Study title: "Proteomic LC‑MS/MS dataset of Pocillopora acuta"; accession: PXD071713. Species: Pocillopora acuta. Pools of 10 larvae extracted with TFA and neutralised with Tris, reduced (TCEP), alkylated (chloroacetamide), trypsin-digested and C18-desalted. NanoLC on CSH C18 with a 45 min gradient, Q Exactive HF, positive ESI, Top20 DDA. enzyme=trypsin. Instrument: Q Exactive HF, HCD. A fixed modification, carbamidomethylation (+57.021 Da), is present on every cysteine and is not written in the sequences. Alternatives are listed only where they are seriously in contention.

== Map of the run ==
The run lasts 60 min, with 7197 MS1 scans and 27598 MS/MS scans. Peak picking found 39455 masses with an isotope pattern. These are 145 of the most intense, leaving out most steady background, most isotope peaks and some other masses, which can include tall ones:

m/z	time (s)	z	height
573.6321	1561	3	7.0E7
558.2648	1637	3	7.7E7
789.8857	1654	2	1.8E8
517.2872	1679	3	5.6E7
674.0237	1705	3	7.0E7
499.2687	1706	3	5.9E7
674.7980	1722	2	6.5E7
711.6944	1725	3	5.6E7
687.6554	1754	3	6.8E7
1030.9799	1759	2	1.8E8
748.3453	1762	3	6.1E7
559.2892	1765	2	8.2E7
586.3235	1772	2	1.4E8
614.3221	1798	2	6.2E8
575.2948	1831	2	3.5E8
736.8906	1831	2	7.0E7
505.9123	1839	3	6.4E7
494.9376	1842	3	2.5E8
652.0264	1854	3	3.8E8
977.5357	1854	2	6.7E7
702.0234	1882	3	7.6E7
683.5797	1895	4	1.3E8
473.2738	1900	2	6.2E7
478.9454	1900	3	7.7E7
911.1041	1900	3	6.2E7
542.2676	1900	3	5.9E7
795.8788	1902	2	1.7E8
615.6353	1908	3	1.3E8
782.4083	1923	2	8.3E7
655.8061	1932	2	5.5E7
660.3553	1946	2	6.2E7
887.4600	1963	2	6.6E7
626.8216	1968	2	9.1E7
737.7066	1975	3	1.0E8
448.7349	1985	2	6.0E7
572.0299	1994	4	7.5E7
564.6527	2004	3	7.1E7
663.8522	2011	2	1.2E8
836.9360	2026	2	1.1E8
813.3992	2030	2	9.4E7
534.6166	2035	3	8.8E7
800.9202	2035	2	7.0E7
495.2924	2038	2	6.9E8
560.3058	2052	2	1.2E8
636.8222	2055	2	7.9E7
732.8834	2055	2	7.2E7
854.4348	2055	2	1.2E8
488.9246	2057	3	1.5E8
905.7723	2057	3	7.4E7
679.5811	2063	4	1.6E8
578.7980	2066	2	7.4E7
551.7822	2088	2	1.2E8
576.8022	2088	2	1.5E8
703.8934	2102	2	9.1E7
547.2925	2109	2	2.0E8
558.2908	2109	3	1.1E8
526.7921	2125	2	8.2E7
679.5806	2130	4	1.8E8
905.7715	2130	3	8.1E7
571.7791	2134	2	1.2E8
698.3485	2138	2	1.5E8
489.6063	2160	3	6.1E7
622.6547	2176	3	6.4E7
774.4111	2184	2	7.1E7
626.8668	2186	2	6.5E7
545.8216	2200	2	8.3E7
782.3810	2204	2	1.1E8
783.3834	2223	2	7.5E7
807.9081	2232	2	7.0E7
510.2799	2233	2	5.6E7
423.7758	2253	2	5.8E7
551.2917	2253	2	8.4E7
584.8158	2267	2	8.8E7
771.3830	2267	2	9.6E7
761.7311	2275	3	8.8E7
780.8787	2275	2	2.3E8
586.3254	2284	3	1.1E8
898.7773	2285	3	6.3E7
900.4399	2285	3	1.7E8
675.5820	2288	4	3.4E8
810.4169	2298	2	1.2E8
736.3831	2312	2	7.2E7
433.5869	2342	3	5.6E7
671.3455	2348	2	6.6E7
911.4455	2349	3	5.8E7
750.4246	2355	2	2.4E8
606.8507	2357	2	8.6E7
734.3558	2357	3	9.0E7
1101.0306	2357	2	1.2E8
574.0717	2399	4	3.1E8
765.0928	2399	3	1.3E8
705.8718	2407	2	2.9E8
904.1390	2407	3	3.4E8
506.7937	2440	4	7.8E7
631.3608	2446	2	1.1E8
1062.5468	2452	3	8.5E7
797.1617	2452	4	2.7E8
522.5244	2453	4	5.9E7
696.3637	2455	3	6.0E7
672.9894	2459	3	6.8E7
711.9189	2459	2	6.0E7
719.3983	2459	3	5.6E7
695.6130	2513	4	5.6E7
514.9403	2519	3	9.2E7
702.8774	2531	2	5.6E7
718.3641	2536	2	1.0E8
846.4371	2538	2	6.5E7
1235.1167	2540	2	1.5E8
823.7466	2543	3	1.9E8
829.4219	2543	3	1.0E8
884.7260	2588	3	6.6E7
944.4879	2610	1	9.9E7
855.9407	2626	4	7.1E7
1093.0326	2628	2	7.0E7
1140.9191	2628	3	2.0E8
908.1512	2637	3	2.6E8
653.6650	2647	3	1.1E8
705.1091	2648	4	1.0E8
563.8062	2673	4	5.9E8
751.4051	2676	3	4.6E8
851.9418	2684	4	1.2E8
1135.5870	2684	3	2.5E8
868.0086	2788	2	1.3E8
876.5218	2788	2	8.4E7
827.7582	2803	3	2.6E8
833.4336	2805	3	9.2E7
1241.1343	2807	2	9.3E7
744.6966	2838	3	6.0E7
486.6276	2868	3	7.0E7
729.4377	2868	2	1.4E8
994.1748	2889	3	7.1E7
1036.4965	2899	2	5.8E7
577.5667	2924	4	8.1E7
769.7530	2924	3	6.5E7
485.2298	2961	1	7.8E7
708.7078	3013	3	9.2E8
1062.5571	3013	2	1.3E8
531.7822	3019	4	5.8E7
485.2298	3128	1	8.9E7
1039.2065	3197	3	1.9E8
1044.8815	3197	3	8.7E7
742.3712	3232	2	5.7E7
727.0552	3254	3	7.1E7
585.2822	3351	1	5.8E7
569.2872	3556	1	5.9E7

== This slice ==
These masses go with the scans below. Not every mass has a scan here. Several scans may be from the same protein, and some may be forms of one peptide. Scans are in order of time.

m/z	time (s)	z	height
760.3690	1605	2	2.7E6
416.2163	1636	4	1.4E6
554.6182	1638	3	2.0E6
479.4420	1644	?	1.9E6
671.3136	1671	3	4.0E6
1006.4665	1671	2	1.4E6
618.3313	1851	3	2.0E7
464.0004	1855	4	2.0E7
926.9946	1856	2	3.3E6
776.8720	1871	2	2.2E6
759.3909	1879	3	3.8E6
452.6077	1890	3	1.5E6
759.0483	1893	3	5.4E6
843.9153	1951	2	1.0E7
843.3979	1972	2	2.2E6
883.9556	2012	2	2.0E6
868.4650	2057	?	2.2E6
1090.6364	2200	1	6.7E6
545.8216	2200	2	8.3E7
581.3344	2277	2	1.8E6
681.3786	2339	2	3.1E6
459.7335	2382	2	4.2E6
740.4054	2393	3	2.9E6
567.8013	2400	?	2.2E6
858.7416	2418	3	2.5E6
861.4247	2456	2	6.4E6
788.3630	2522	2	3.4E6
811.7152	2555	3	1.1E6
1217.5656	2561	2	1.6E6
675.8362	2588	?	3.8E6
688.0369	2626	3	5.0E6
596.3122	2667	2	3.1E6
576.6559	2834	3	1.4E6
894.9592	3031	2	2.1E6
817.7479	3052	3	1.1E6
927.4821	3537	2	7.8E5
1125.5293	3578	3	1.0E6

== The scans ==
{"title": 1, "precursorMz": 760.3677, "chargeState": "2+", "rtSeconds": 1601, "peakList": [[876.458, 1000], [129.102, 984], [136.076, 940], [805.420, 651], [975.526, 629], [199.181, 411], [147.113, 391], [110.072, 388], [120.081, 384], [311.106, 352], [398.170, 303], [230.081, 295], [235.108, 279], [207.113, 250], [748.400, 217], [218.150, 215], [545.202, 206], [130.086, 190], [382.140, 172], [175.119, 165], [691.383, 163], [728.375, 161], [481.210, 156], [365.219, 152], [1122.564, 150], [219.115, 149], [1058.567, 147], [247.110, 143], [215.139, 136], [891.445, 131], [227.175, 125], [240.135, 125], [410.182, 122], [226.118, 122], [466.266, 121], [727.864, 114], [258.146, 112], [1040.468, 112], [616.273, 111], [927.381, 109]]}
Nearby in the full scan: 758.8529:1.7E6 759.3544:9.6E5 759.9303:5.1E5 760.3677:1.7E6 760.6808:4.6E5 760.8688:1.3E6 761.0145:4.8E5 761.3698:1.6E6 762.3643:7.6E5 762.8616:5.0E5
Fragment matches:
imm. F: 120.081
y1-H2O: 129.102
y1-NH3: 130.086
imm. Y: 136.076
y1: 147.113
a2: 207.113
y2: 218.150
internal FA: 219.115
internal PQ: 226.118
b2: 235.108
internal M(ox)V: 247.110
internal YM(ox): 311.106
y3: 365.219
b3: 398.170
y4: 466.266
b4-CH4SO: 481.210
b4: 545.202
y6: 691.383
y7: 748.400
y8: 805.420
y9: 876.458
y10: 975.526
y11-CH4SO: 1058.567
y11: 1122.564
Potential peptides:
1) YAYM(ox)VAGGPQTFAK - very strong, 99%
Source protein: Peptidase S9 prolyl oligopeptidase catalytic domain-containing protein (pdam_00013452, A0A3M6TEU2, Pocillopora damicornis)

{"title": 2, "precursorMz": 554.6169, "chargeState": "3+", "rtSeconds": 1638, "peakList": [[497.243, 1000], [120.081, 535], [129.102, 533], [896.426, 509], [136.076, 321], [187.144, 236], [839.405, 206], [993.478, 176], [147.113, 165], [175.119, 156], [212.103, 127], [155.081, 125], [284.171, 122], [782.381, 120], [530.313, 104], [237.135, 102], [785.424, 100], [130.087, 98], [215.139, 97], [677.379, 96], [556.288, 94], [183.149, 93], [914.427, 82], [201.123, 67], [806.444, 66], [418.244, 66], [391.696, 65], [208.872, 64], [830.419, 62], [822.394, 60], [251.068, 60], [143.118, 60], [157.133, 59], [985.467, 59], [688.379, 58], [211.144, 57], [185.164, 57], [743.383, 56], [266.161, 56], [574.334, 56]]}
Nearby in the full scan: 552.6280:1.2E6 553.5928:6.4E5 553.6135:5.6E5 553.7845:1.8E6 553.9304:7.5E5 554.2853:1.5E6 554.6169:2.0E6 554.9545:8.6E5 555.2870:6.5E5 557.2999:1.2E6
Fragment matches:
imm. F: 120.081
y1-H2O: 129.102
y1-NH3: 130.087
imm. Y: 136.076
y1: 147.113
a2: 187.144
b2: 215.139
internal VH: 237.135
y2-H2O: 266.161
y2: 284.171
b7-H2O++: 391.696
y4: 530.313
y5: 677.379
b6: 743.383
b7-H2O: 782.381
b8-H2O: 839.405
b9-H2O: 896.426
b9: 914.427
b10: 985.467
Potential peptides:
1) TLVHEYGGGAFFVHK - very strong, 99%
Source protein: Peptidase S9 prolyl oligopeptidase catalytic domain-containing protein (pdam_00013452, A0A3M6TEU2, Pocillopora damicornis)

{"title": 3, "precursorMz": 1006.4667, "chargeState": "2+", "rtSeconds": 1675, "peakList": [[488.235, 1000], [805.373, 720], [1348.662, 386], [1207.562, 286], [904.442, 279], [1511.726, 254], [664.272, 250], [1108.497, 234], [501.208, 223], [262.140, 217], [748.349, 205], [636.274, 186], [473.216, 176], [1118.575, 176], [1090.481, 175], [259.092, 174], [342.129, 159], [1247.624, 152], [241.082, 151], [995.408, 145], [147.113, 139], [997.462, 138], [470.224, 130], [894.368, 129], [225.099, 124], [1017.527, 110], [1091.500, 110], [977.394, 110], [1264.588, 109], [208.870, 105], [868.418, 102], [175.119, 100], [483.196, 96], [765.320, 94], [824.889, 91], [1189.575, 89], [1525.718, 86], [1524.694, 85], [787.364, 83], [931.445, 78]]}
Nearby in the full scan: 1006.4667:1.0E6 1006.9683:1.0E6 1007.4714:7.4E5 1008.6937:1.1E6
Fragment matches:
y1: 147.113
internal SH: 225.099
y2: 262.140
internal PED: 342.129
y4-H2O: 470.224
a4: 473.216
b4-H2O: 483.196
y4: 488.235
b4: 501.208
a5: 636.274
b5: 664.272
y6: 748.349
b6: 765.320
y7-H2O: 787.364
y7: 805.373
y14++: 824.889
y15++: 868.418
b7: 894.368
y8: 904.442
b8-H2O: 977.394
b8: 995.408
parent-H2O++: 997.462
y9: 1017.527
b9-H2O: 1090.481
b9: 1108.497
y10: 1118.575
b10: 1207.562
y11: 1247.624
b11: 1264.588
y12: 1348.662
y13: 1511.726
b13: 1524.694
Potential peptides:
1) FESHYTETLVGPYPEDK - very strong, 99%
Source protein: Peptidase S9 prolyl oligopeptidase catalytic domain-containing protein (pdam_00013452, A0A3M6TEU2, Pocillopora damicornis)

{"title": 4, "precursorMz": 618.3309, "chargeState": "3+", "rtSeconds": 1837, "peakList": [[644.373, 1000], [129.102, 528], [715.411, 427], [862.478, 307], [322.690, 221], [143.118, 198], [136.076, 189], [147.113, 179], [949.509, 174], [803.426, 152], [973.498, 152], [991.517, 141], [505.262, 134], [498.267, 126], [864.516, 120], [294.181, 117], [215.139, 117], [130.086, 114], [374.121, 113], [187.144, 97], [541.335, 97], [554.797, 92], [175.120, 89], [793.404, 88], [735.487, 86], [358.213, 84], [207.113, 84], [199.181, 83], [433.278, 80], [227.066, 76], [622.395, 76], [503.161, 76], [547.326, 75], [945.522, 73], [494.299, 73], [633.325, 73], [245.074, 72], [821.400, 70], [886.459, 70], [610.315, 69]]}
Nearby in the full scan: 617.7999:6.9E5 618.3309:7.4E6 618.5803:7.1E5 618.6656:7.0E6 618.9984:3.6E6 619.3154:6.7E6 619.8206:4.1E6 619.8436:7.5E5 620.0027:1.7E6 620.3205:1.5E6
Fragment matches:
y1-H2O: 129.102
y1-NH3: 130.086
a2: 143.118
y1: 147.113
y6++: 322.690
y4: 433.278
internal PNTGK: 498.267
b5: 541.335
y5: 547.326
y6: 644.373
y7: 715.411
b7: 803.426
y8: 862.478
y9: 949.509
b9-H2O: 973.498
b9: 991.517
Potential peptides:
1) GLKLEFDTSFAPNTGKK - very strong, 99%
Source protein: Voltage-dependent anion-selective channel protein 2 (pdam_00020582, A0A3M6UUF3, Pocillopora damicornis)

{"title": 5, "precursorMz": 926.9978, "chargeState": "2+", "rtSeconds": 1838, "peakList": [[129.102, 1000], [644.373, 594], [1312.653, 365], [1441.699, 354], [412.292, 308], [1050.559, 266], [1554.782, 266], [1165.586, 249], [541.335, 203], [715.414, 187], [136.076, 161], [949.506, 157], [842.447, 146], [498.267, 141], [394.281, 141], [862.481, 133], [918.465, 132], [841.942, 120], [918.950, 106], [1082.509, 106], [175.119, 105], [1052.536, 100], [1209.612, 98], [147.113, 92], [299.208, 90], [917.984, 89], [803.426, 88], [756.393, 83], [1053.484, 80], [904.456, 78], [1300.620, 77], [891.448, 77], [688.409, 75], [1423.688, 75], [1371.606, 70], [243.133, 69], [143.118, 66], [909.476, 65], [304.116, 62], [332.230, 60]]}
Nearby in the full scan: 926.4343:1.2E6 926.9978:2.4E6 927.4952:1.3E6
The same neutral mass as scan 4, at another charge and at about the same time. The peaks in common include scan 4's b5, b7, y1, y6, y7, y8 and y9.
Fragment matches:
y1-H2O: 129.102
a2: 143.118
y1: 147.113
internal LE: 243.133
b3: 299.208
internal DTS: 304.116
y3: 332.230
b4-H2O: 394.281
b4: 412.292
internal PNTGK: 498.267
b5: 541.335
y6: 644.373
b6: 688.409
y7: 715.414
b7: 803.426
y15++: 841.942
y15++ M+1: 842.447
y8: 862.481
parent-H2O++: 917.984
y9: 949.506
y10: 1050.559
y11: 1165.586
b11: 1209.612
y12: 1312.653
y13-H2O: 1423.688
y13: 1441.699
y14: 1554.782
Potential peptides:
1) GLKLEFDTSFAPNTGKK - very strong, 99%
Source protein: Voltage-dependent anion-selective channel protein 2 (pdam_00020582, A0A3M6UUF3, Pocillopora damicornis)

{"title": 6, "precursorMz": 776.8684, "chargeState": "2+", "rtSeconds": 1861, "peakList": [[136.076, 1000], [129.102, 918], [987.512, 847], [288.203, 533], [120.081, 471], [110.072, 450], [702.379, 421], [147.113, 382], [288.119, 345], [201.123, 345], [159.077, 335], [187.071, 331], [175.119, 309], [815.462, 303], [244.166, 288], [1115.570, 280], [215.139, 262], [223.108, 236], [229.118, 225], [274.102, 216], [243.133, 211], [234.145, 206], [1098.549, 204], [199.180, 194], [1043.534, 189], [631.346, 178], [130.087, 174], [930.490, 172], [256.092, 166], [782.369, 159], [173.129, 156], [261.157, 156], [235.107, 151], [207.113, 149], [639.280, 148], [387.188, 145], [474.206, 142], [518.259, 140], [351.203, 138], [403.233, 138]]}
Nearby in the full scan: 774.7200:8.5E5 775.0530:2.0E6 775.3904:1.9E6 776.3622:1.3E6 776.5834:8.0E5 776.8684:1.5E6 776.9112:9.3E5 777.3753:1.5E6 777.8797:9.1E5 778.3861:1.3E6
Fragment matches:
imm. Y: 136.076
a2: 159.077
y1: 175.119
b2: 187.071
internal DI-CO: 201.123
internal DI: 229.118
b3-H2O: 256.092
b3: 274.102
y2: 288.203
y3: 403.233
y4: 518.259
y5: 631.346
y6: 702.379
y7: 815.462
y8: 930.490
y9: 987.512
y10-NH3: 1098.549
y10: 1115.570
Potential peptides:
1) GESYQGDIALDDLR as its M+1 isotope - strong, 90%
Source protein: MAM domain-containing protein (pdam_00005078, A0A3M6T6D4, Pocillopora damicornis)

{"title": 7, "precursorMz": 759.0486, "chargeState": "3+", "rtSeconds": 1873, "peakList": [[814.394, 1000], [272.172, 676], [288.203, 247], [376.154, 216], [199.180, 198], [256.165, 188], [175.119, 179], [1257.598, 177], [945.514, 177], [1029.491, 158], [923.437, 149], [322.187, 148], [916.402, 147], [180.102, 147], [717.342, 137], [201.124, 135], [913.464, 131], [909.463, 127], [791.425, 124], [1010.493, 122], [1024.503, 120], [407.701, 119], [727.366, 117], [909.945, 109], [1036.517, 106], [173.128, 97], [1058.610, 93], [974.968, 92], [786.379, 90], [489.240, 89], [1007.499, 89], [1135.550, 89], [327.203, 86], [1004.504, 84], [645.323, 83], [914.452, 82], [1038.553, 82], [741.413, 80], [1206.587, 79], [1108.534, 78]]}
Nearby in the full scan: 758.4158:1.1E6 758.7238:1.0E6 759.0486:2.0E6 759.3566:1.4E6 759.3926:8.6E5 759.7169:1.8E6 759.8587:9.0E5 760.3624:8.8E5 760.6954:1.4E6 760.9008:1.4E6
Fragment matches:
b3: 256.165
b4: 327.203
y7++: 407.701
y6: 717.342
y7: 814.394
y8: 913.464
y17++: 974.968
y18++: 1010.493
Potential peptides:
1) AALAMFQGSEDKIVPPEQSEK - strong, 90%
Source protein: Peptidase S9 prolyl oligopeptidase catalytic domain-containing protein (pdam_00013452, A0A3M6TEU2, Pocillopora damicornis)

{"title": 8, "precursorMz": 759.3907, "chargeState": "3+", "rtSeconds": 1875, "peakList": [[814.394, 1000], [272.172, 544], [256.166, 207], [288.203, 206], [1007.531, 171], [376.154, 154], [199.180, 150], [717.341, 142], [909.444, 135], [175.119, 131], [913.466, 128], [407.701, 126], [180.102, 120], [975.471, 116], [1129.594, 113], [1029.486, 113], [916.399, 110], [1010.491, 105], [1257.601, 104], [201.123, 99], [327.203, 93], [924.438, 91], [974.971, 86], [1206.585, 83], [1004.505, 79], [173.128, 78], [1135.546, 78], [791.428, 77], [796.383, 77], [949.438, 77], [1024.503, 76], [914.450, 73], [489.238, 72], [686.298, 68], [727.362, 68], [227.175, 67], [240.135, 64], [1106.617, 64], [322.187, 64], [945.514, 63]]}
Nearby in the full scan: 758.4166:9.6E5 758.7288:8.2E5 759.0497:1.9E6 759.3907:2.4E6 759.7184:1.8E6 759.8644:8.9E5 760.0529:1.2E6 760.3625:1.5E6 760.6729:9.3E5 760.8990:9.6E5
Fragment matches:
b3: 256.166
b4: 327.203
y7++: 407.701
y6: 717.341
y7-H2O: 796.383
y7: 814.394
y16++: 909.444
y8: 913.466
y17++: 974.971
y17++ M+1: 975.471
y18++: 1010.491
Potential peptides:
1) AALAMFQGSEDKIVPPEQSEK as its M+1 isotope - strong, 90%
Source protein: Peptidase S9 prolyl oligopeptidase catalytic domain-containing protein (pdam_00013452, A0A3M6TEU2, Pocillopora damicornis)

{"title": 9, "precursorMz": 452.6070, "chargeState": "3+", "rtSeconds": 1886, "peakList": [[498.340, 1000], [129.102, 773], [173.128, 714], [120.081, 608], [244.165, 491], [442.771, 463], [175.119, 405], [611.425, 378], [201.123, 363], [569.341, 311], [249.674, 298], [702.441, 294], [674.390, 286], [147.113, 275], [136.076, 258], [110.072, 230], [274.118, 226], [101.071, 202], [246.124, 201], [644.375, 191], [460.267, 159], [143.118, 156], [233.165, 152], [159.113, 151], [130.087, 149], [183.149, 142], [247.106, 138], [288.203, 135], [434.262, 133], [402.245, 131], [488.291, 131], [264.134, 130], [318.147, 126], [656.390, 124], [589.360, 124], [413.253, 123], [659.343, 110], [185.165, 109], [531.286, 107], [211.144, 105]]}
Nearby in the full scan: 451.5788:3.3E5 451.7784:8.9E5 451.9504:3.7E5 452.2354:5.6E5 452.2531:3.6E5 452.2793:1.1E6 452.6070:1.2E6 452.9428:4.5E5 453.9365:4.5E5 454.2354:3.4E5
Fragment matches:
y1-H2O: 129.102
y1-NH3: 130.087
y1: 147.113
b2-NH3: 211.144
y2: 244.165
b5: 413.253
y4: 488.291
b7: 569.341
y6: 674.390
Potential peptides:
1) KVAGGVGISVMLPK - strong, 90%
Source protein: Peptidase S9 prolyl oligopeptidase catalytic domain-containing protein (pdam_00013452, A0A3M6TEU2, Pocillopora damicornis)

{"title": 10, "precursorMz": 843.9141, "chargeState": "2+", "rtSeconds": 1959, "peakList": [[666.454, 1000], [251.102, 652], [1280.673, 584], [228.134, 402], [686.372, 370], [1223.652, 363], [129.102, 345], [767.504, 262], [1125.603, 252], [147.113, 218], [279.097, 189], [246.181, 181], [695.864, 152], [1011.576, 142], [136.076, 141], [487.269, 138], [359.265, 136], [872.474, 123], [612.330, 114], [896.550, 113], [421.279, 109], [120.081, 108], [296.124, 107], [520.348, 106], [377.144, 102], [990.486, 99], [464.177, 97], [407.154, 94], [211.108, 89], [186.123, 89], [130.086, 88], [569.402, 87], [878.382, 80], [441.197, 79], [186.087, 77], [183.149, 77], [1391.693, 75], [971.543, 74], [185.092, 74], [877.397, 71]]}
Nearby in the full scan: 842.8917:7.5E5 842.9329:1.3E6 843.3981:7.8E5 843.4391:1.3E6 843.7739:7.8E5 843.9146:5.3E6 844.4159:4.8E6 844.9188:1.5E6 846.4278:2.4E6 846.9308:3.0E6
Fragment matches:
y1-H2O: 129.102
y1-NH3: 130.086
imm. Y: 136.076
y1: 147.113
internal QG: 186.087
y2: 246.181
a2: 251.102
b2: 279.097
y3: 359.265
b3: 407.154
internal PPLL: 421.279
b4: 464.177
internal PPLLV: 520.348
y5: 569.402
y11++: 612.330
y6: 666.454
y13-H2O++: 695.864
y7: 767.504
y8: 896.550
y9: 1011.576
y11: 1223.652
y12: 1280.673
y13-NH3: 1391.693
Potential peptides:
1) DYQGPDDETPPLLVK - very strong, 99%
Source protein: Peptidase S9 prolyl oligopeptidase catalytic domain-containing protein (pdam_00013452, A0A3M6TEU2, Pocillopora damicornis)

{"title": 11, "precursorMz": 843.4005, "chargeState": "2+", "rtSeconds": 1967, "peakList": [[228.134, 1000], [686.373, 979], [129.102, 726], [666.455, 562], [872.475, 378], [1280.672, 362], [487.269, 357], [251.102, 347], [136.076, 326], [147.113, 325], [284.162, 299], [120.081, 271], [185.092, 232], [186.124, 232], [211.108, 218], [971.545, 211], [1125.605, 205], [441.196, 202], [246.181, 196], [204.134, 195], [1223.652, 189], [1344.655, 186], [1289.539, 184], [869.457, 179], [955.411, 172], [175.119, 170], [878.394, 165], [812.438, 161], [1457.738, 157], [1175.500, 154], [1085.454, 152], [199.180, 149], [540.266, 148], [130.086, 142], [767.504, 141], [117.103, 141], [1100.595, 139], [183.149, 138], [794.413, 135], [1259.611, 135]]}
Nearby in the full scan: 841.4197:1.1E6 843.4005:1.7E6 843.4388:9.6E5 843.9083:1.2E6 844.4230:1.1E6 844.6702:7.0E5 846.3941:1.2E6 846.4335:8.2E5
Fragment matches:
imm. F: 120.081
y1-H2O: 129.102
y1-NH3: 130.086
imm. Y: 136.076
y1: 147.113
b2: 185.092
y2-H2O: 186.124
y2: 204.134
internal GLG: 228.134
b3: 284.162
y9: 955.411
y11: 1175.500
y12: 1289.539
Potential peptides:
1) SPVLNGYGCFCGLGGK - strong, 90%
Source protein: Phospholipase A2 (PMEA_00023645, A0AAU9XJP8, Pocillopora meandrina)
Likely interfering peptide: DYQGPDDETPPLLVK (2+), giving y2 246.181, y6 666.455, y7 767.504, y11 1223.652, y12 1280.672

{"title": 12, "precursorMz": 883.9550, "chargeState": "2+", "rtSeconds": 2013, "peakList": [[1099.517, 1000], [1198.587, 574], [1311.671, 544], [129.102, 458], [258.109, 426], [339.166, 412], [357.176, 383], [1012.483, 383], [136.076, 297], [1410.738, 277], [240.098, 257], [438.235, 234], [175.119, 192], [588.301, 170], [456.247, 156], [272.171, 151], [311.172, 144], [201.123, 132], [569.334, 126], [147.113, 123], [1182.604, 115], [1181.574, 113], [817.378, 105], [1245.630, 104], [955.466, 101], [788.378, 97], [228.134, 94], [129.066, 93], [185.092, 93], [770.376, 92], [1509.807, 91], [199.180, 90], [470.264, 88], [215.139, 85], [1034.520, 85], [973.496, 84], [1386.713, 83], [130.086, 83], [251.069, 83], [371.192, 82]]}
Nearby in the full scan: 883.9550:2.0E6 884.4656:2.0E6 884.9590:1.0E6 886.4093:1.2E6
Fragment matches:
internal GA: 129.066
imm. Y: 136.076
y1: 175.119
internal QV: 228.134
b2-H2O: 240.098
b2: 258.109
y2: 272.171
b3-H2O: 339.166
b3: 357.176
b4-H2O: 438.235
b4: 456.247
b5: 569.334
y6: 770.376
y8: 955.466
y9: 1012.483
y10: 1099.517
y11: 1198.587
y12: 1311.671
y13: 1410.738
y14: 1509.807
Potential peptides:
1) EQVVLVSGANFYSTPR - very strong, 99%
Source protein: Peptidase S9 prolyl oligopeptidase catalytic domain-containing protein (pdam_00013452, A0A3M6TEU2, Pocillopora damicornis)

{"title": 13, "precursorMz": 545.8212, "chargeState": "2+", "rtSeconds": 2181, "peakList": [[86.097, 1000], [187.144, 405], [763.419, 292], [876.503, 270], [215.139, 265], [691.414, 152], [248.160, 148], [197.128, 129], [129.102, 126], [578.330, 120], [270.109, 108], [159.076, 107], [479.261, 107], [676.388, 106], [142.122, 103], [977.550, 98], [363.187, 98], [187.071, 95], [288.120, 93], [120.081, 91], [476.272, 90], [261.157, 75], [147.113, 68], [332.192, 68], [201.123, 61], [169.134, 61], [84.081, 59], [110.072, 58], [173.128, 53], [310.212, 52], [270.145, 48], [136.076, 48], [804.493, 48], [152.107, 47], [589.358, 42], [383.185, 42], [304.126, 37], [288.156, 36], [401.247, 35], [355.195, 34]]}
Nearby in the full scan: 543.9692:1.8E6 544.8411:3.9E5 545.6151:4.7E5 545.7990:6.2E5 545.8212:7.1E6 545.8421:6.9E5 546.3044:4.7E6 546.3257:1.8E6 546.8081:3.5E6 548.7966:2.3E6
Fragment matches:
imm. K-NH3: 84.081
imm. L/I: 86.097
y1-H2O: 129.102
y1: 147.113
internal LS-CO: 173.128
a2: 187.144
b2-H2O: 197.128
internal LS: 201.123
b2: 215.139
y2: 248.160
internal LSS-H2O: 270.145
internal LSS: 288.156
b3-H2O: 310.212
y3: 363.187
y4: 476.272
y5: 589.358
y6: 676.388
y7: 763.419
y8: 876.503
y9: 977.550
Potential peptides:
1) LTLSSLIDTK - very strong, 99%
Source protein: Voltage-dependent anion-selective channel protein 2 (pdam_00020582, A0A3M6UUF3, Pocillopora damicornis)
Likely interfering peptide: DATLLVFANK (2+), giving b2 187.071, y2 261.157, b3 288.120, y3 332.192, y4 479.261, y5 578.330, y6 691.414, y7 804.493

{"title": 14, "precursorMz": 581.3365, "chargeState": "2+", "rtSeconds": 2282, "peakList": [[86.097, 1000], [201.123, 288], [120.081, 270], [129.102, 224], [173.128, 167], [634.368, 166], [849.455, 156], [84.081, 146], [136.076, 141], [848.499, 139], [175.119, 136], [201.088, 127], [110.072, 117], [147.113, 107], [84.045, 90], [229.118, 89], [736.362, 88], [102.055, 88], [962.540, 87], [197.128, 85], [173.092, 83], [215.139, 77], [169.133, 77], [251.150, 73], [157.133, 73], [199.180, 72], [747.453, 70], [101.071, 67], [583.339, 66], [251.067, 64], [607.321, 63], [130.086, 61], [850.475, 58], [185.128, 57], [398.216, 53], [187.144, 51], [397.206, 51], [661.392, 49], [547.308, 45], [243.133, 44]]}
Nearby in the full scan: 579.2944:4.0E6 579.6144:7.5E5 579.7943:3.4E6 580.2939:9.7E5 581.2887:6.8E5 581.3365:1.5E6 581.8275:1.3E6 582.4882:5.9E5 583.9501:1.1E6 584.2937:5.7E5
Fragment matches:
imm. E-H2O: 84.045
imm. L/I: 86.097
imm. Q: 101.071
imm. E: 102.055
imm. F: 120.081
internal AL-CO: 157.133
a2: 173.092
y1: 175.119
internal AL: 185.128
internal IT-CO: 187.144
internal IT-H2O: 197.128
b2: 201.088
internal IT: 215.139
internal EI: 243.133
b4-H2O: 397.206
y5: 634.368
y6: 747.453
y7: 848.499
Potential peptides:
1) AEITIFALQR - very strong, 99%
Source protein: Ig-like domain-containing protein (pdam_00022234, A0A3M6V072, Pocillopora damicornis)

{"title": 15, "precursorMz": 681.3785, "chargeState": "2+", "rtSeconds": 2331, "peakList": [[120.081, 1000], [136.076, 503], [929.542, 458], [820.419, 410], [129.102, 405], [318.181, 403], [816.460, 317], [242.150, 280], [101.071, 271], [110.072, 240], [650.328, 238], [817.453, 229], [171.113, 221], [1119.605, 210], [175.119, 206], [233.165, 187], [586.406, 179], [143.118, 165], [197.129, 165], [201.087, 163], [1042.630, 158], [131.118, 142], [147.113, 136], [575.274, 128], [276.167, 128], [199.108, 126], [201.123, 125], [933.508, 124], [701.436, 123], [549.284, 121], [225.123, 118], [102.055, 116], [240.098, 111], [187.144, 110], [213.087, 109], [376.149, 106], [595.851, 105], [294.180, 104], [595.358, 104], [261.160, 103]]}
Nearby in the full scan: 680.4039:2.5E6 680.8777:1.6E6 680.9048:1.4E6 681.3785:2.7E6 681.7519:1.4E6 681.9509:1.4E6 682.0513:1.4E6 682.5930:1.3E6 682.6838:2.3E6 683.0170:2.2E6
Fragment matches:
imm. Q: 101.071
imm. F: 120.081
y1-H2O: 129.102
y1: 147.113
b2-NH3: 225.123
b2: 242.150
y2: 294.180
y7: 820.419
y8: 933.508
y10: 1119.605
Potential peptides:
1) IQSVLPDLSNFK as its M+1 isotope - strong, 85%
Source protein: Peptidase C1A papain C-terminal domain-containing protein (pdam_00014725, A0A3M6U3R2, Pocillopora damicornis)

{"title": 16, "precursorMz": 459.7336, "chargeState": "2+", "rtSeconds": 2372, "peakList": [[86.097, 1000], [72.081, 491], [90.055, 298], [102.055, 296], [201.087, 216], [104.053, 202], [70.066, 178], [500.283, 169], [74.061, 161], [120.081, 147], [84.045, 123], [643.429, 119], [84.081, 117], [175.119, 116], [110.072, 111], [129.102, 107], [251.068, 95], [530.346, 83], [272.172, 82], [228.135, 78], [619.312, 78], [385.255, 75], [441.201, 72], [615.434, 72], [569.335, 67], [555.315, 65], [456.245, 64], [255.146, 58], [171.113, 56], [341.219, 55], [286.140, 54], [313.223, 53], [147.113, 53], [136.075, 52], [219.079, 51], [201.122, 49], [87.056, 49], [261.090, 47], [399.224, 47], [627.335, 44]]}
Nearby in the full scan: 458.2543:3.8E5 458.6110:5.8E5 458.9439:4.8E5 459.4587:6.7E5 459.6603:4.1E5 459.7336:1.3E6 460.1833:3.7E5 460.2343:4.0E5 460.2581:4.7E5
Fragment matches:
imm. E-H2O: 84.045
imm. L/I: 86.097
y1: 90.055
imm. E: 102.055
imm. M: 104.053
b2: 171.113
y2-H2O: 201.087
internal GLG: 228.135
internal GLD: 286.140
a4: 313.223
b4: 341.219
internal LGLD: 399.224
b6: 569.335
Potential peptides:
1) IGLGLDMEA - very strong, 98%
Source protein: Voltage-dependent anion-selective channel protein 2 (pdam_00020582, A0A3M6UUF3, Pocillopora damicornis)

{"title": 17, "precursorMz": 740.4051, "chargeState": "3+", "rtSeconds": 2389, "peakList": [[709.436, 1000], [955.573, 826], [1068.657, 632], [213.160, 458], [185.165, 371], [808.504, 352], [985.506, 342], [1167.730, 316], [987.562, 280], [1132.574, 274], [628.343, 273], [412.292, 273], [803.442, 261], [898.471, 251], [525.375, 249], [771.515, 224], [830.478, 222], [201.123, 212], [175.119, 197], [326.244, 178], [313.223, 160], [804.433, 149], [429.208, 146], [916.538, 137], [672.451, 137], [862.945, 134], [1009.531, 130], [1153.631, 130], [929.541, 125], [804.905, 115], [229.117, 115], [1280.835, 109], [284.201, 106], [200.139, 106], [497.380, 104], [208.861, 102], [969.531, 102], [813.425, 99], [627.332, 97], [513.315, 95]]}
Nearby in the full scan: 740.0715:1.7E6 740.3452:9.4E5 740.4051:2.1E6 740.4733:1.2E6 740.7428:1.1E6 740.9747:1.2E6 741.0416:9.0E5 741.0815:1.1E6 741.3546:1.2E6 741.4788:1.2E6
Fragment matches:
y5-NH3: 628.343
y7: 803.442
b11: 985.506
y9: 987.562
b12: 1132.574
Potential peptides:
1) RLTIDGGSAGGFVALSALTFHK as its M+1 isotope - weak, 60%
Source protein: Peptidase S9 prolyl oligopeptidase catalytic domain-containing protein (pdam_00013452, A0A3M6TEU2, Pocillopora damicornis), if the peptide is right

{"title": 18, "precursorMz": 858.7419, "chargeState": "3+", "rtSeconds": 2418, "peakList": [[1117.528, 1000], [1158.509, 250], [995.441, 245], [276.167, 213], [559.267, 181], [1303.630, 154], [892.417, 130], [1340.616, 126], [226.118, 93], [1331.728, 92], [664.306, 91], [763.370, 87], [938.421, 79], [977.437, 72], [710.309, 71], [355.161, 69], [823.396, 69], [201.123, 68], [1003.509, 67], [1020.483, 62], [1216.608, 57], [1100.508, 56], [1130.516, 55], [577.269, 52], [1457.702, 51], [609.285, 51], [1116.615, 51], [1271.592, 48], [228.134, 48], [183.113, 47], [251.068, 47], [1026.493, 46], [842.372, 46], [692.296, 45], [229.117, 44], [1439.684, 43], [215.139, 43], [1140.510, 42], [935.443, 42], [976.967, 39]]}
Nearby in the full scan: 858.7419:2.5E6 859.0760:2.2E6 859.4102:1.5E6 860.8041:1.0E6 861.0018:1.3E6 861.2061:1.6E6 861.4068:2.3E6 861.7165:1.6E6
Fragment matches:
internal IS-H2O: 183.113
internal IS: 201.123
internal PQ: 226.118
internal LD: 229.117
y2: 276.167
internal PQE: 355.161
y9++: 559.267
y4: 577.269
y5: 664.306
b7-H2O: 692.296
b7: 710.309
y6: 763.370
b8: 823.396
y7: 892.417
b9: 938.421
b10-H2O: 977.437
b10: 995.441
y8: 1020.483
y9-NH3: 1100.508
y9: 1117.528
a11: 1130.516
b11: 1158.509
y10: 1216.608
b12: 1271.592
y11: 1303.630
b13-H2O: 1340.616
b14-H2O: 1439.684
b14: 1457.702
Potential peptides:
1) ESHGALDIDGYISVPQEVSWDTR - very strong, 99%
Source protein: Peptidase S9 prolyl oligopeptidase catalytic domain-containing protein (pdam_00013452, A0A3M6TEU2, Pocillopora damicornis)

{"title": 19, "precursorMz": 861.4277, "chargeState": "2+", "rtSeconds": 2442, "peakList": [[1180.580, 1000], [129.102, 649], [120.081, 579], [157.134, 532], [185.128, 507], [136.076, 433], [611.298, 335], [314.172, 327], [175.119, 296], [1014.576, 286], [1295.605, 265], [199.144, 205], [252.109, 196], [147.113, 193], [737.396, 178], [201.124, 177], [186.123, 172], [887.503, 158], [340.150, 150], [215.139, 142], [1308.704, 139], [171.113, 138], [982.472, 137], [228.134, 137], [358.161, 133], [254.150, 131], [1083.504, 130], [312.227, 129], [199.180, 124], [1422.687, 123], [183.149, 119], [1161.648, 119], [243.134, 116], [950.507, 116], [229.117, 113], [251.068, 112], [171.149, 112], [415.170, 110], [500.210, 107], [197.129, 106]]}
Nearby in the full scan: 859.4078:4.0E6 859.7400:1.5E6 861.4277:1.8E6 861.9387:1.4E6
Fragment matches:
imm. F: 120.081
a2: 157.134
y1: 175.119
b2: 185.128
internal LT-H2O: 197.129
internal LD-CO: 201.124
internal LT: 215.139
internal LD: 229.117
internal IE: 243.134
b3: 314.172
internal ELD-H2O: 340.150
internal ELD: 358.161
y6: 737.396
y8: 982.472
y10: 1180.580
y11: 1295.605
Potential peptides:
1) AIELDPTNMSFLTNR - very strong, 99%
Source protein: Stress-induced-phosphoprotein 1 (PMEA_00022670, A0AAU9XH26, Pocillopora meandrina)

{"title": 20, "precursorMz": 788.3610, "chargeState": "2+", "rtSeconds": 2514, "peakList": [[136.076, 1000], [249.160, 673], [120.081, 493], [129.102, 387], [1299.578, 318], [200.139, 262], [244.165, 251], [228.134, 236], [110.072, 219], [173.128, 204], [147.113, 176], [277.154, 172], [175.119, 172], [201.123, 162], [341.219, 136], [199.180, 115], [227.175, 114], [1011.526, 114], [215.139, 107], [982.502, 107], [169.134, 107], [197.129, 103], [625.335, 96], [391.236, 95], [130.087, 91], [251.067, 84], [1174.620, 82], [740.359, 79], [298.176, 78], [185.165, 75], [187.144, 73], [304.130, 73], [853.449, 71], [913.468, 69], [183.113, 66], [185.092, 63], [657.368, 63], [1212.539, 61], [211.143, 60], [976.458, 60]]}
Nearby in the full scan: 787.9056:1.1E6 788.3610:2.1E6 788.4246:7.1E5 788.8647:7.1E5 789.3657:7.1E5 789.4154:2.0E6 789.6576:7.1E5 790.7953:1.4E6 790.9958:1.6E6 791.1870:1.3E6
Fragment matches:
imm. F: 120.081
y1-H2O: 129.102
y1-NH3: 130.087
imm. Y: 136.076
y1: 147.113
internal LS-CO: 173.128
internal LS-H2O: 183.113
internal LS: 201.123
y2: 244.165
a2: 249.160
b2: 277.154
y3: 391.236
y5: 625.335
y6: 740.359
y7: 853.449
y8: 982.502
y10: 1212.539
y11: 1299.578
Potential peptides:
1) YLSDDELDSFFPK - very strong, 99%
Source protein: Uncharacterized protein (pdam_00011648, A0A3M6UE32, Pocillopora damicornis)

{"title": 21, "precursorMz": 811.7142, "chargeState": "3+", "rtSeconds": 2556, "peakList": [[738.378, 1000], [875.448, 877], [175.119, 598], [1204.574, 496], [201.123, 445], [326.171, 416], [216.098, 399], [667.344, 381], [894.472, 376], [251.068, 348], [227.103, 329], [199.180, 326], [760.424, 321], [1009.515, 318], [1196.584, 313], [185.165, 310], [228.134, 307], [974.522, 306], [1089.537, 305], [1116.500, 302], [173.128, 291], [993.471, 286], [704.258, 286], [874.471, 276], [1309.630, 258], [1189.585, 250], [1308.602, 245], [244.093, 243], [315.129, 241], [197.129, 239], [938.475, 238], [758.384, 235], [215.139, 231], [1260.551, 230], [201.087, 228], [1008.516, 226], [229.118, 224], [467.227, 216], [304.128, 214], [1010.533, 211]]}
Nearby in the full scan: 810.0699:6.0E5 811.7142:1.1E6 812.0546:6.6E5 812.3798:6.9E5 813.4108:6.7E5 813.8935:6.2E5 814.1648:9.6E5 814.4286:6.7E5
Fragment matches:
y1: 175.119
b2: 227.103
b3: 326.171
b7: 758.384
y6: 760.424
y7: 875.448
y8: 974.522
y9: 1089.537
b10: 1116.500
y10: 1204.574
Potential peptides:
1) PEVIGFDDENLDDVDETLIER - very strong, 99%
Source protein: Mitochondrial import receptor subunit TOM22 homolog (pdam_00010088, A0A3M6TT79, Pocillopora damicornis)

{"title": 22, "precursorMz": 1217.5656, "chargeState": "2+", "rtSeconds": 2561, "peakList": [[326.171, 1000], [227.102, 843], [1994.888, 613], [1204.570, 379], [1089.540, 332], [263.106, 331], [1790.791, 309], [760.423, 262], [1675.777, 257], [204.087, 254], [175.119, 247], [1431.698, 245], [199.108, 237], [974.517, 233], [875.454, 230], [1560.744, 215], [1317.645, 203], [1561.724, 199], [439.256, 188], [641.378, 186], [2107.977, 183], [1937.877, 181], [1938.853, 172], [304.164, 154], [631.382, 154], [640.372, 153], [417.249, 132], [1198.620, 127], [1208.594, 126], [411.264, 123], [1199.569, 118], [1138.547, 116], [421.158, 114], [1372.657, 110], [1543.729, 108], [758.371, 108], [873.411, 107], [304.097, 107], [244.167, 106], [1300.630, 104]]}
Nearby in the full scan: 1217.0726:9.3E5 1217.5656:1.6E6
Fragment matches:
y1: 175.119
a2: 199.108
b2: 227.102
internal FD: 263.106
y2: 304.164
b3: 326.171
a4: 411.264
y3: 417.249
b4: 439.256
y5: 631.382
b7: 758.371
y6: 760.423
b8: 873.411
y7: 875.454
y8: 974.517
y9: 1089.540
y10: 1204.570
y11-NH3: 1300.630
y11: 1317.645
y12: 1431.698
y13-NH3: 1543.729
y13: 1560.744
y14: 1675.777
y15: 1790.791
y16: 1937.877
y17: 1994.888
y18: 2107.977
Potential peptides:
1) PEVIGFDDENLDDVDETLIER as its M+1 isotope - very strong, 99%
Source protein: Mitochondrial import receptor subunit TOM22 homolog (pdam_00010088, A0A3M6TT79, Pocillopora damicornis)

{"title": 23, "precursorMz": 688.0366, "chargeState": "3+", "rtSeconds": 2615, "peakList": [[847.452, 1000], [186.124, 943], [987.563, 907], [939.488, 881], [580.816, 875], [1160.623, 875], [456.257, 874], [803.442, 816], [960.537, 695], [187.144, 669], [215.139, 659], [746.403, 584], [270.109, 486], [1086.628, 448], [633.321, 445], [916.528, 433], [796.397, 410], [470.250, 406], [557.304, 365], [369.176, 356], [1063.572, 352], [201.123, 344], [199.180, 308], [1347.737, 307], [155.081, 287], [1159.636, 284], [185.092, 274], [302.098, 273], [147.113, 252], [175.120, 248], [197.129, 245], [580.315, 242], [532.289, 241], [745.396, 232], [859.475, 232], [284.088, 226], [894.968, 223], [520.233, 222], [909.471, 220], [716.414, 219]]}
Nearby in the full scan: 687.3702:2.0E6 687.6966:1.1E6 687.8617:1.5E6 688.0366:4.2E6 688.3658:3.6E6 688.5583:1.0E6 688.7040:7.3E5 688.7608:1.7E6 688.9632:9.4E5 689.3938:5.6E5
Fragment matches:
y1: 147.113
a2: 187.144
b2-H2O: 197.129
b2: 215.139
y4: 532.289
y6: 716.414
y7: 803.442
y8: 916.528
y9: 987.563
y10: 1086.628
y13: 1347.737
Potential peptides:
1) LTIDGGSAGGFVALSALTFHK - very strong, 99%
Source protein: Peptidase S9 prolyl oligopeptidase catalytic domain-containing protein (pdam_00013452, A0A3M6TEU2, Pocillopora damicornis)
Likely interfering peptide: EGDILTLLESER (2+), giving y1 175.120, b3 302.098, y4 520.233, y5 633.321, y6 746.403, y7 847.452, y8 960.537

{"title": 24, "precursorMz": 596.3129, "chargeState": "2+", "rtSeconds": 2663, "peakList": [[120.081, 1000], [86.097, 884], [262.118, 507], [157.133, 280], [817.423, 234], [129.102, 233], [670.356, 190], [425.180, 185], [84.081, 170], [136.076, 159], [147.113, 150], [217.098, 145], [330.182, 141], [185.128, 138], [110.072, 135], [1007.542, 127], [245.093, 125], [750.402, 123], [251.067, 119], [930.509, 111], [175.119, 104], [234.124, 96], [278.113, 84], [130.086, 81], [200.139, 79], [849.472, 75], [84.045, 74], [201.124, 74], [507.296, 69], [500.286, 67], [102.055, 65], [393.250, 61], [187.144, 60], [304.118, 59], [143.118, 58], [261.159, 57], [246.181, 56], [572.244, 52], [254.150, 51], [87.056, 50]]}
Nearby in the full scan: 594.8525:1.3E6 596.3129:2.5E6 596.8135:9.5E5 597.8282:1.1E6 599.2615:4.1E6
Fragment matches:
imm. K-NH3: 84.081
imm. L/I: 86.097
imm. N: 87.056
imm. F: 120.081
y1-H2O: 129.102
y1-NH3: 130.086
imm. Y: 136.076
y1: 147.113
a2: 234.124
b2-NH3: 245.093
y2: 246.181
y4++: 254.150
internal IF: 261.159
b2: 262.118
internal YN: 278.113
y3: 393.250
internal FYN: 425.180
y4: 507.296
y5: 670.356
y6: 817.423
y7: 930.509
Potential peptides:
1) FNIFYNFVK - very strong, 99%
Source protein: Eukaryotic translation initiation factor 5 (pdam_00006488, A0A3M6THQ2, Pocillopora damicornis)

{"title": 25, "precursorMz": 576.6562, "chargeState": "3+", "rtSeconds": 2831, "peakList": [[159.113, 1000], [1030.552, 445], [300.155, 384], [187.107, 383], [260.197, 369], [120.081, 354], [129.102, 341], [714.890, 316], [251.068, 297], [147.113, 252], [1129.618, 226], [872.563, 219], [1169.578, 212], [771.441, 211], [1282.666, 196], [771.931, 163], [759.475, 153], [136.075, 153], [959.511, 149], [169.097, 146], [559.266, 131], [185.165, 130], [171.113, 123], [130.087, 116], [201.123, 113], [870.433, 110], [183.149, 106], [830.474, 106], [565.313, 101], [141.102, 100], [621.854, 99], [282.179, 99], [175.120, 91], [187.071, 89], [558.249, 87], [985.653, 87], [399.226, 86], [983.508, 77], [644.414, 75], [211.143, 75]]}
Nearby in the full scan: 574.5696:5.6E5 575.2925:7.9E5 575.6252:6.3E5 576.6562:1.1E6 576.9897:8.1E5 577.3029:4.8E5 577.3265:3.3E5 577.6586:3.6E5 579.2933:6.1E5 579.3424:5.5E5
Fragment matches:
y1-H2O: 129.102
y1-NH3: 130.087
y1: 147.113
a2: 159.113
b2-H2O: 169.097
internal IG: 171.113
internal GE: 187.071
b2: 187.107
y2: 260.197
b3-H2O: 282.179
internal IGE: 300.155
internal VIGE: 399.226
y10++: 565.313
y11++: 621.854
y5: 644.414
y13++: 714.890
y14++: 771.441
y7: 830.474
y8: 959.511
y9: 1030.552
y10: 1129.618
Potential peptides:
1) SVIGEIVAEADRLDIK - very strong, 99%
Source protein: Eukaryotic translation initiation factor 5 (pdam_00006488, A0A3M6THQ2, Pocillopora damicornis)

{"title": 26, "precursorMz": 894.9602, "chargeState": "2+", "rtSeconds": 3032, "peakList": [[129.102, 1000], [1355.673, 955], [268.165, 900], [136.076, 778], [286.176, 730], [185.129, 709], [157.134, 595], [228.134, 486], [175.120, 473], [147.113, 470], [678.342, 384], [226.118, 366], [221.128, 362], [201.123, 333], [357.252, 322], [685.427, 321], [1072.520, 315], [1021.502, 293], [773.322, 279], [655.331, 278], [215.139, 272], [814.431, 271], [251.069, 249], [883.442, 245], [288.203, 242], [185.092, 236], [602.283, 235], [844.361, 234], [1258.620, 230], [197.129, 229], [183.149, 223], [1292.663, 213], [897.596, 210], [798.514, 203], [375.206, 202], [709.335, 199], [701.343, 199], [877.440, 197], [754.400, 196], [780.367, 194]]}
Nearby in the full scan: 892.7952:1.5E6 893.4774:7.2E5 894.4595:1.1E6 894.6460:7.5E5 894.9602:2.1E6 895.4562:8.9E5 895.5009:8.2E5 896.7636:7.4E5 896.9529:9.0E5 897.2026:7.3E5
Fragment matches:
y1-H2O: 129.102
imm. Y: 136.076
y1: 147.113
a2: 157.134
internal PS: 185.092
b2: 185.129
internal IT-H2O: 197.129
internal IT: 215.139
b3-H2O: 268.165
b3: 286.176
y4: 602.283
internal PSVEEL: 655.331
y11++: 678.342
y6: 814.431
y8: 1072.520
y10: 1258.620
y11: 1355.673
Potential peptides:
1) AITFPSVEELVEYYK as its M+1 isotope - very strong, 99%
Source protein: Guanine nucleotide exchange factor VAV2 (pdam_00000093, A0A3M6UWT2, Pocillopora damicornis)

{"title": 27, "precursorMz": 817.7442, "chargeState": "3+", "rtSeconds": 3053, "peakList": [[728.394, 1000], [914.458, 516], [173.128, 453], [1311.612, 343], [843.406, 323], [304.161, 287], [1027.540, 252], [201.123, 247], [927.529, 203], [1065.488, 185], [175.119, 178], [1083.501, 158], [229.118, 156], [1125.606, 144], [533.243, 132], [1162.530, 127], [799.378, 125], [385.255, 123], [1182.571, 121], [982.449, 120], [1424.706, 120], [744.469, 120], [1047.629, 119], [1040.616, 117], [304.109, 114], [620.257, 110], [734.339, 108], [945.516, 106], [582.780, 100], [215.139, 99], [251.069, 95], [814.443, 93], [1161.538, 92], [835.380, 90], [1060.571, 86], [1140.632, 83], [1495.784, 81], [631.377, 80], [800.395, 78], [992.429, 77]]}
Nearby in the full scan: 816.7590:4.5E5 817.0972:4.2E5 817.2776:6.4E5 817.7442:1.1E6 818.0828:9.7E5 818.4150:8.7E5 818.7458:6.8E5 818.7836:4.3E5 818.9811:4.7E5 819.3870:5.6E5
Fragment matches:
internal TV-CO: 173.128
y1: 175.119
internal TV: 201.123
internal VE: 229.118
y2: 304.161
b9-H2O++: 533.243
b10-H2O++: 582.780
y6: 728.394
b6: 734.339
b7: 835.380
y8: 914.458
b8: 982.449
y9: 1027.540
b9-H2O: 1065.488
b9: 1083.501
y10: 1140.632
b10: 1182.571
b11: 1311.612
b12: 1424.706
Potential peptides:
1) KVDDFETFTVELLADPVIDER - very strong, 99%
Source protein: Calponin-homology (CH) domain-containing protein (PMEA_00016115, A0AAU9X3I7, Pocillopora meandrina)

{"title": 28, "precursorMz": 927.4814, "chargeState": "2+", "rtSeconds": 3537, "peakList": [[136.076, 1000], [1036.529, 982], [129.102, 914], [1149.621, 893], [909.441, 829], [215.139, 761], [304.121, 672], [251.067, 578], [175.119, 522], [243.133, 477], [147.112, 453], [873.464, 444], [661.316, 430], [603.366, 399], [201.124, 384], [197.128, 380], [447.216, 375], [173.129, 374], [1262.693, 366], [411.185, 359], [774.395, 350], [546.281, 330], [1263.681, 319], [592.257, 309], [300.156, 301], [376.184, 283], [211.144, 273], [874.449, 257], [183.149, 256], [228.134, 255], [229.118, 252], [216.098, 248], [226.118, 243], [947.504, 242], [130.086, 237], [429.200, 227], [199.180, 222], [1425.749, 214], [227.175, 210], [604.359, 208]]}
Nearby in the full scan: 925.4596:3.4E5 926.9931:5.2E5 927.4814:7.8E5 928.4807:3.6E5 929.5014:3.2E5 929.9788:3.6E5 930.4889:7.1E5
Fragment matches:
y1-H2O: 129.102
y1-NH3: 130.086
imm. Y: 136.076
y1: 147.112
internal II-CO: 199.180
internal ID-CO: 201.124
a2: 215.139
internal II: 227.175
internal VAG: 228.134
internal ID: 229.118
b2: 243.133
internal LAD: 300.156
y4: 376.184
b4-H2O: 411.185
b4: 429.200
y5: 447.216
y6: 546.281
b5: 592.257
y7: 661.316
y8: 774.395
y9: 873.464
y10: 1036.529
y11: 1149.621
y12: 1262.693
y13: 1425.749
Potential peptides:
1) ELADYIIYVIDVAGGDK - very strong, 99%
Source protein: CobW/HypB/UreG nucleotide-binding domain-containing protein (pdam_00003401, A0A3M6TA01, Pocillopora damicornis)

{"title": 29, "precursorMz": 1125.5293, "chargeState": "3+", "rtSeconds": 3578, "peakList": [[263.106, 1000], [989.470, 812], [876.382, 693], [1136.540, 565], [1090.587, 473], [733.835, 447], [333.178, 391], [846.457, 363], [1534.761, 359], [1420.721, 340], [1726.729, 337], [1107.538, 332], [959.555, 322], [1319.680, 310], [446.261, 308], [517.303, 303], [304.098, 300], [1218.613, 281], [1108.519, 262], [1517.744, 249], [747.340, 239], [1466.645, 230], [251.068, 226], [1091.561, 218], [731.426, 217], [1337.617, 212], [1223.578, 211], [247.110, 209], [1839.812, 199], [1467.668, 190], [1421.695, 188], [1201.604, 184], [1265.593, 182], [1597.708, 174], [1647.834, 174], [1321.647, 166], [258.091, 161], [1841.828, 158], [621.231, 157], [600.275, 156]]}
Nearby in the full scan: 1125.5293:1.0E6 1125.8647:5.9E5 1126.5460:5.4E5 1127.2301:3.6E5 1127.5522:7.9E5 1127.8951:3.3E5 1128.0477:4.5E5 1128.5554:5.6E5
Fragment matches:
y3: 333.178
y4: 446.261
y5: 517.303
b5: 600.275
y7: 731.426
b12++: 733.835
b6: 747.340
y8: 846.457
b7: 876.382
y9: 959.555
b8: 989.470
y10: 1090.587
b9: 1136.540
y11-NH3: 1201.604
b10: 1223.578
y12: 1319.680
b11: 1337.617
y13: 1420.721
b12: 1466.645
y14-NH3: 1517.744
y14: 1534.761
b13: 1597.708
y15: 1647.834
b14: 1726.729
b15: 1839.812
Potential peptides:
1) RQEDAFEIFSNEMELNTTQMLDTLALGEK as its M+1 isotope - weak, 60%
2) RQEDAFEIFSNEMELN(deam)TTQMLDTLALGEK - weak, 40%
A deamidated peptide is hard to tell from a heavier isotope of the unmodified one.
Source protein: Calponin-homology (CH) domain-containing protein (PMEA_00016115, A0AAU9X3I7, Pocillopora meandrina)

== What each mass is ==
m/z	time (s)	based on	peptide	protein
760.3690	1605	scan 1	YAYM(ox)VAGGPQTFAK	Peptidase S9 prolyl oligopeptidase catalytic domain-containing protein (A0A3M6TEU2)
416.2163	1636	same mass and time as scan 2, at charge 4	TLVHEYGGGAFFVHK	Peptidase S9 prolyl oligopeptidase catalytic domain-containing protein (A0A3M6TEU2)
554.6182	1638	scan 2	TLVHEYGGGAFFVHK	Peptidase S9 prolyl oligopeptidase catalytic domain-containing protein (A0A3M6TEU2)
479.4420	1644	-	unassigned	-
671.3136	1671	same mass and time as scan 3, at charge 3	FESHYTETLVGPYPEDK	Peptidase S9 prolyl oligopeptidase catalytic domain-containing protein (A0A3M6TEU2)
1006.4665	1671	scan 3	FESHYTETLVGPYPEDK	Peptidase S9 prolyl oligopeptidase catalytic domain-containing protein (A0A3M6TEU2)
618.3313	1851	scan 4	GLKLEFDTSFAPNTGKK	Voltage-dependent anion-selective channel protein 2 (A0A3M6UUF3)
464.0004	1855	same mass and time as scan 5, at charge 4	GLKLEFDTSFAPNTGKK	Voltage-dependent anion-selective channel protein 2 (A0A3M6UUF3)
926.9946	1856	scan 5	GLKLEFDTSFAPNTGKK	Voltage-dependent anion-selective channel protein 2 (A0A3M6UUF3)
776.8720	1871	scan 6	GESYQGDIALDDLR as its M+1 isotope	MAM domain-containing protein (A0A3M6T6D4)
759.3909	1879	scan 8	AALAMFQGSEDKIVPPEQSEK as its M+1 isotope	Peptidase S9 prolyl oligopeptidase catalytic domain-containing protein (A0A3M6TEU2)
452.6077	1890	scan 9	KVAGGVGISVMLPK	Peptidase S9 prolyl oligopeptidase catalytic domain-containing protein (A0A3M6TEU2)
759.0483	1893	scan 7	AALAMFQGSEDKIVPPEQSEK	Peptidase S9 prolyl oligopeptidase catalytic domain-containing protein (A0A3M6TEU2)
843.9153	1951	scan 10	DYQGPDDETPPLLVK	Peptidase S9 prolyl oligopeptidase catalytic domain-containing protein (A0A3M6TEU2)
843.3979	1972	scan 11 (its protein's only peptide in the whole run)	SPVLNGYGCFCGLGGK	Phospholipase A2 (A0AAU9XJP8) (rests on one peptide)
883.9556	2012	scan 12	EQVVLVSGANFYSTPR	Peptidase S9 prolyl oligopeptidase catalytic domain-containing protein (A0A3M6TEU2)
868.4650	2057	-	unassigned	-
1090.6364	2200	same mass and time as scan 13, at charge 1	LTLSSLIDTK	Voltage-dependent anion-selective channel protein 2 (A0A3M6UUF3)
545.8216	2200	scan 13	LTLSSLIDTK	Voltage-dependent anion-selective channel protein 2 (A0A3M6UUF3)
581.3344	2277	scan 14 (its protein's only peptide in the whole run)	AEITIFALQR	Ig-like domain-containing protein (A0A3M6V072) (rests on one peptide)
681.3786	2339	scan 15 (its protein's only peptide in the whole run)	IQSVLPDLSNFK as its M+1 isotope	Peptidase C1A papain C-terminal domain-containing protein (A0A3M6U3R2) (rests on one peptide)
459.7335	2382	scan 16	IGLGLDMEA	Voltage-dependent anion-selective channel protein 2 (A0A3M6UUF3)
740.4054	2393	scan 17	RLTIDGGSAGGFVALSALTFHK as its M+1 isotope (uncertain)	Peptidase S9 prolyl oligopeptidase catalytic domain-containing protein (A0A3M6TEU2), if the peptide is right
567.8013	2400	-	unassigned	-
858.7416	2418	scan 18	ESHGALDIDGYISVPQEVSWDTR	Peptidase S9 prolyl oligopeptidase catalytic domain-containing protein (A0A3M6TEU2)
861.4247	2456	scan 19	AIELDPTNMSFLTNR	Stress-induced-phosphoprotein 1 (A0AAU9XH26)
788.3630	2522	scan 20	YLSDDELDSFFPK	Uncharacterized protein (A0A3M6UE32)
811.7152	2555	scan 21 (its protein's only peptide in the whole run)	PEVIGFDDENLDDVDETLIER	Mitochondrial import receptor subunit TOM22 homolog (A0A3M6TT79) (rests on one peptide)
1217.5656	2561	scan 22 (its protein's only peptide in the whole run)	PEVIGFDDENLDDVDETLIER as its M+1 isotope	Mitochondrial import receptor subunit TOM22 homolog (A0A3M6TT79) (rests on one peptide)
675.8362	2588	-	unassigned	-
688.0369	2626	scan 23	LTIDGGSAGGFVALSALTFHK	Peptidase S9 prolyl oligopeptidase catalytic domain-containing protein (A0A3M6TEU2)
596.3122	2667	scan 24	FNIFYNFVK	Eukaryotic translation initiation factor 5 (A0A3M6THQ2)
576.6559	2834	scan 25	SVIGEIVAEADRLDIK	Eukaryotic translation initiation factor 5 (A0A3M6THQ2)
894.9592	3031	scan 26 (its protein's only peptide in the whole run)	AITFPSVEELVEYYK as its M+1 isotope	Guanine nucleotide exchange factor VAV2 (A0A3M6UWT2) (rests on one peptide)
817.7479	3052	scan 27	KVDDFETFTVELLADPVIDER	Calponin-homology (CH) domain-containing protein (A0AAU9X3I7)
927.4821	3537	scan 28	ELADYIIYVIDVAGGDK	CobW/HypB/UreG nucleotide-binding domain-containing protein (A0A3M6TA01)
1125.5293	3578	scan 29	RQEDAFEIFSNEMELNTTQMLDTLALGEK as its M+1 isotope (uncertain)	Calponin-homology (CH) domain-containing protein (A0AAU9X3I7)

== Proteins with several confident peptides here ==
- Scans 1, 2, 3, 7, 8, 9, 10, 12, 18 and 23: 9 peptides of Peptidase S9 prolyl oligopeptidase catalytic domain-containing protein (pdam_00013452, A0A3M6TEU2, Pocillopora damicornis). These scans cover residues 74-88, 166-181, 224-237, 326-339, 355-377, 393-407, 483-503, 527-543 and 560-580 of its 646 residues. Scan 17 may belong here too.
- Scans 4, 5, 13 and 16: 3 peptides of Voltage-dependent anion-selective channel protein 2 (pdam_00020582, A0A3M6UUF3, Pocillopora damicornis). These scans cover residues 94-110, 257-266 and 275-283 of its 283 residues.
- Scans 24 and 25: 2 peptides of Eukaryotic translation initiation factor 5 (pdam_00006488, A0A3M6THQ2, Pocillopora damicornis). These scans cover residues 241-249 and 259-274 of its 434 residues.
- Scans 27 and 29: 2 peptides of Calponin-homology (CH) domain-containing protein (PMEA_00016115, A0AAU9X3I7, Pocillopora meandrina). These scans cover residues 2052-2080 and 2188-2208 of its 4398 residues.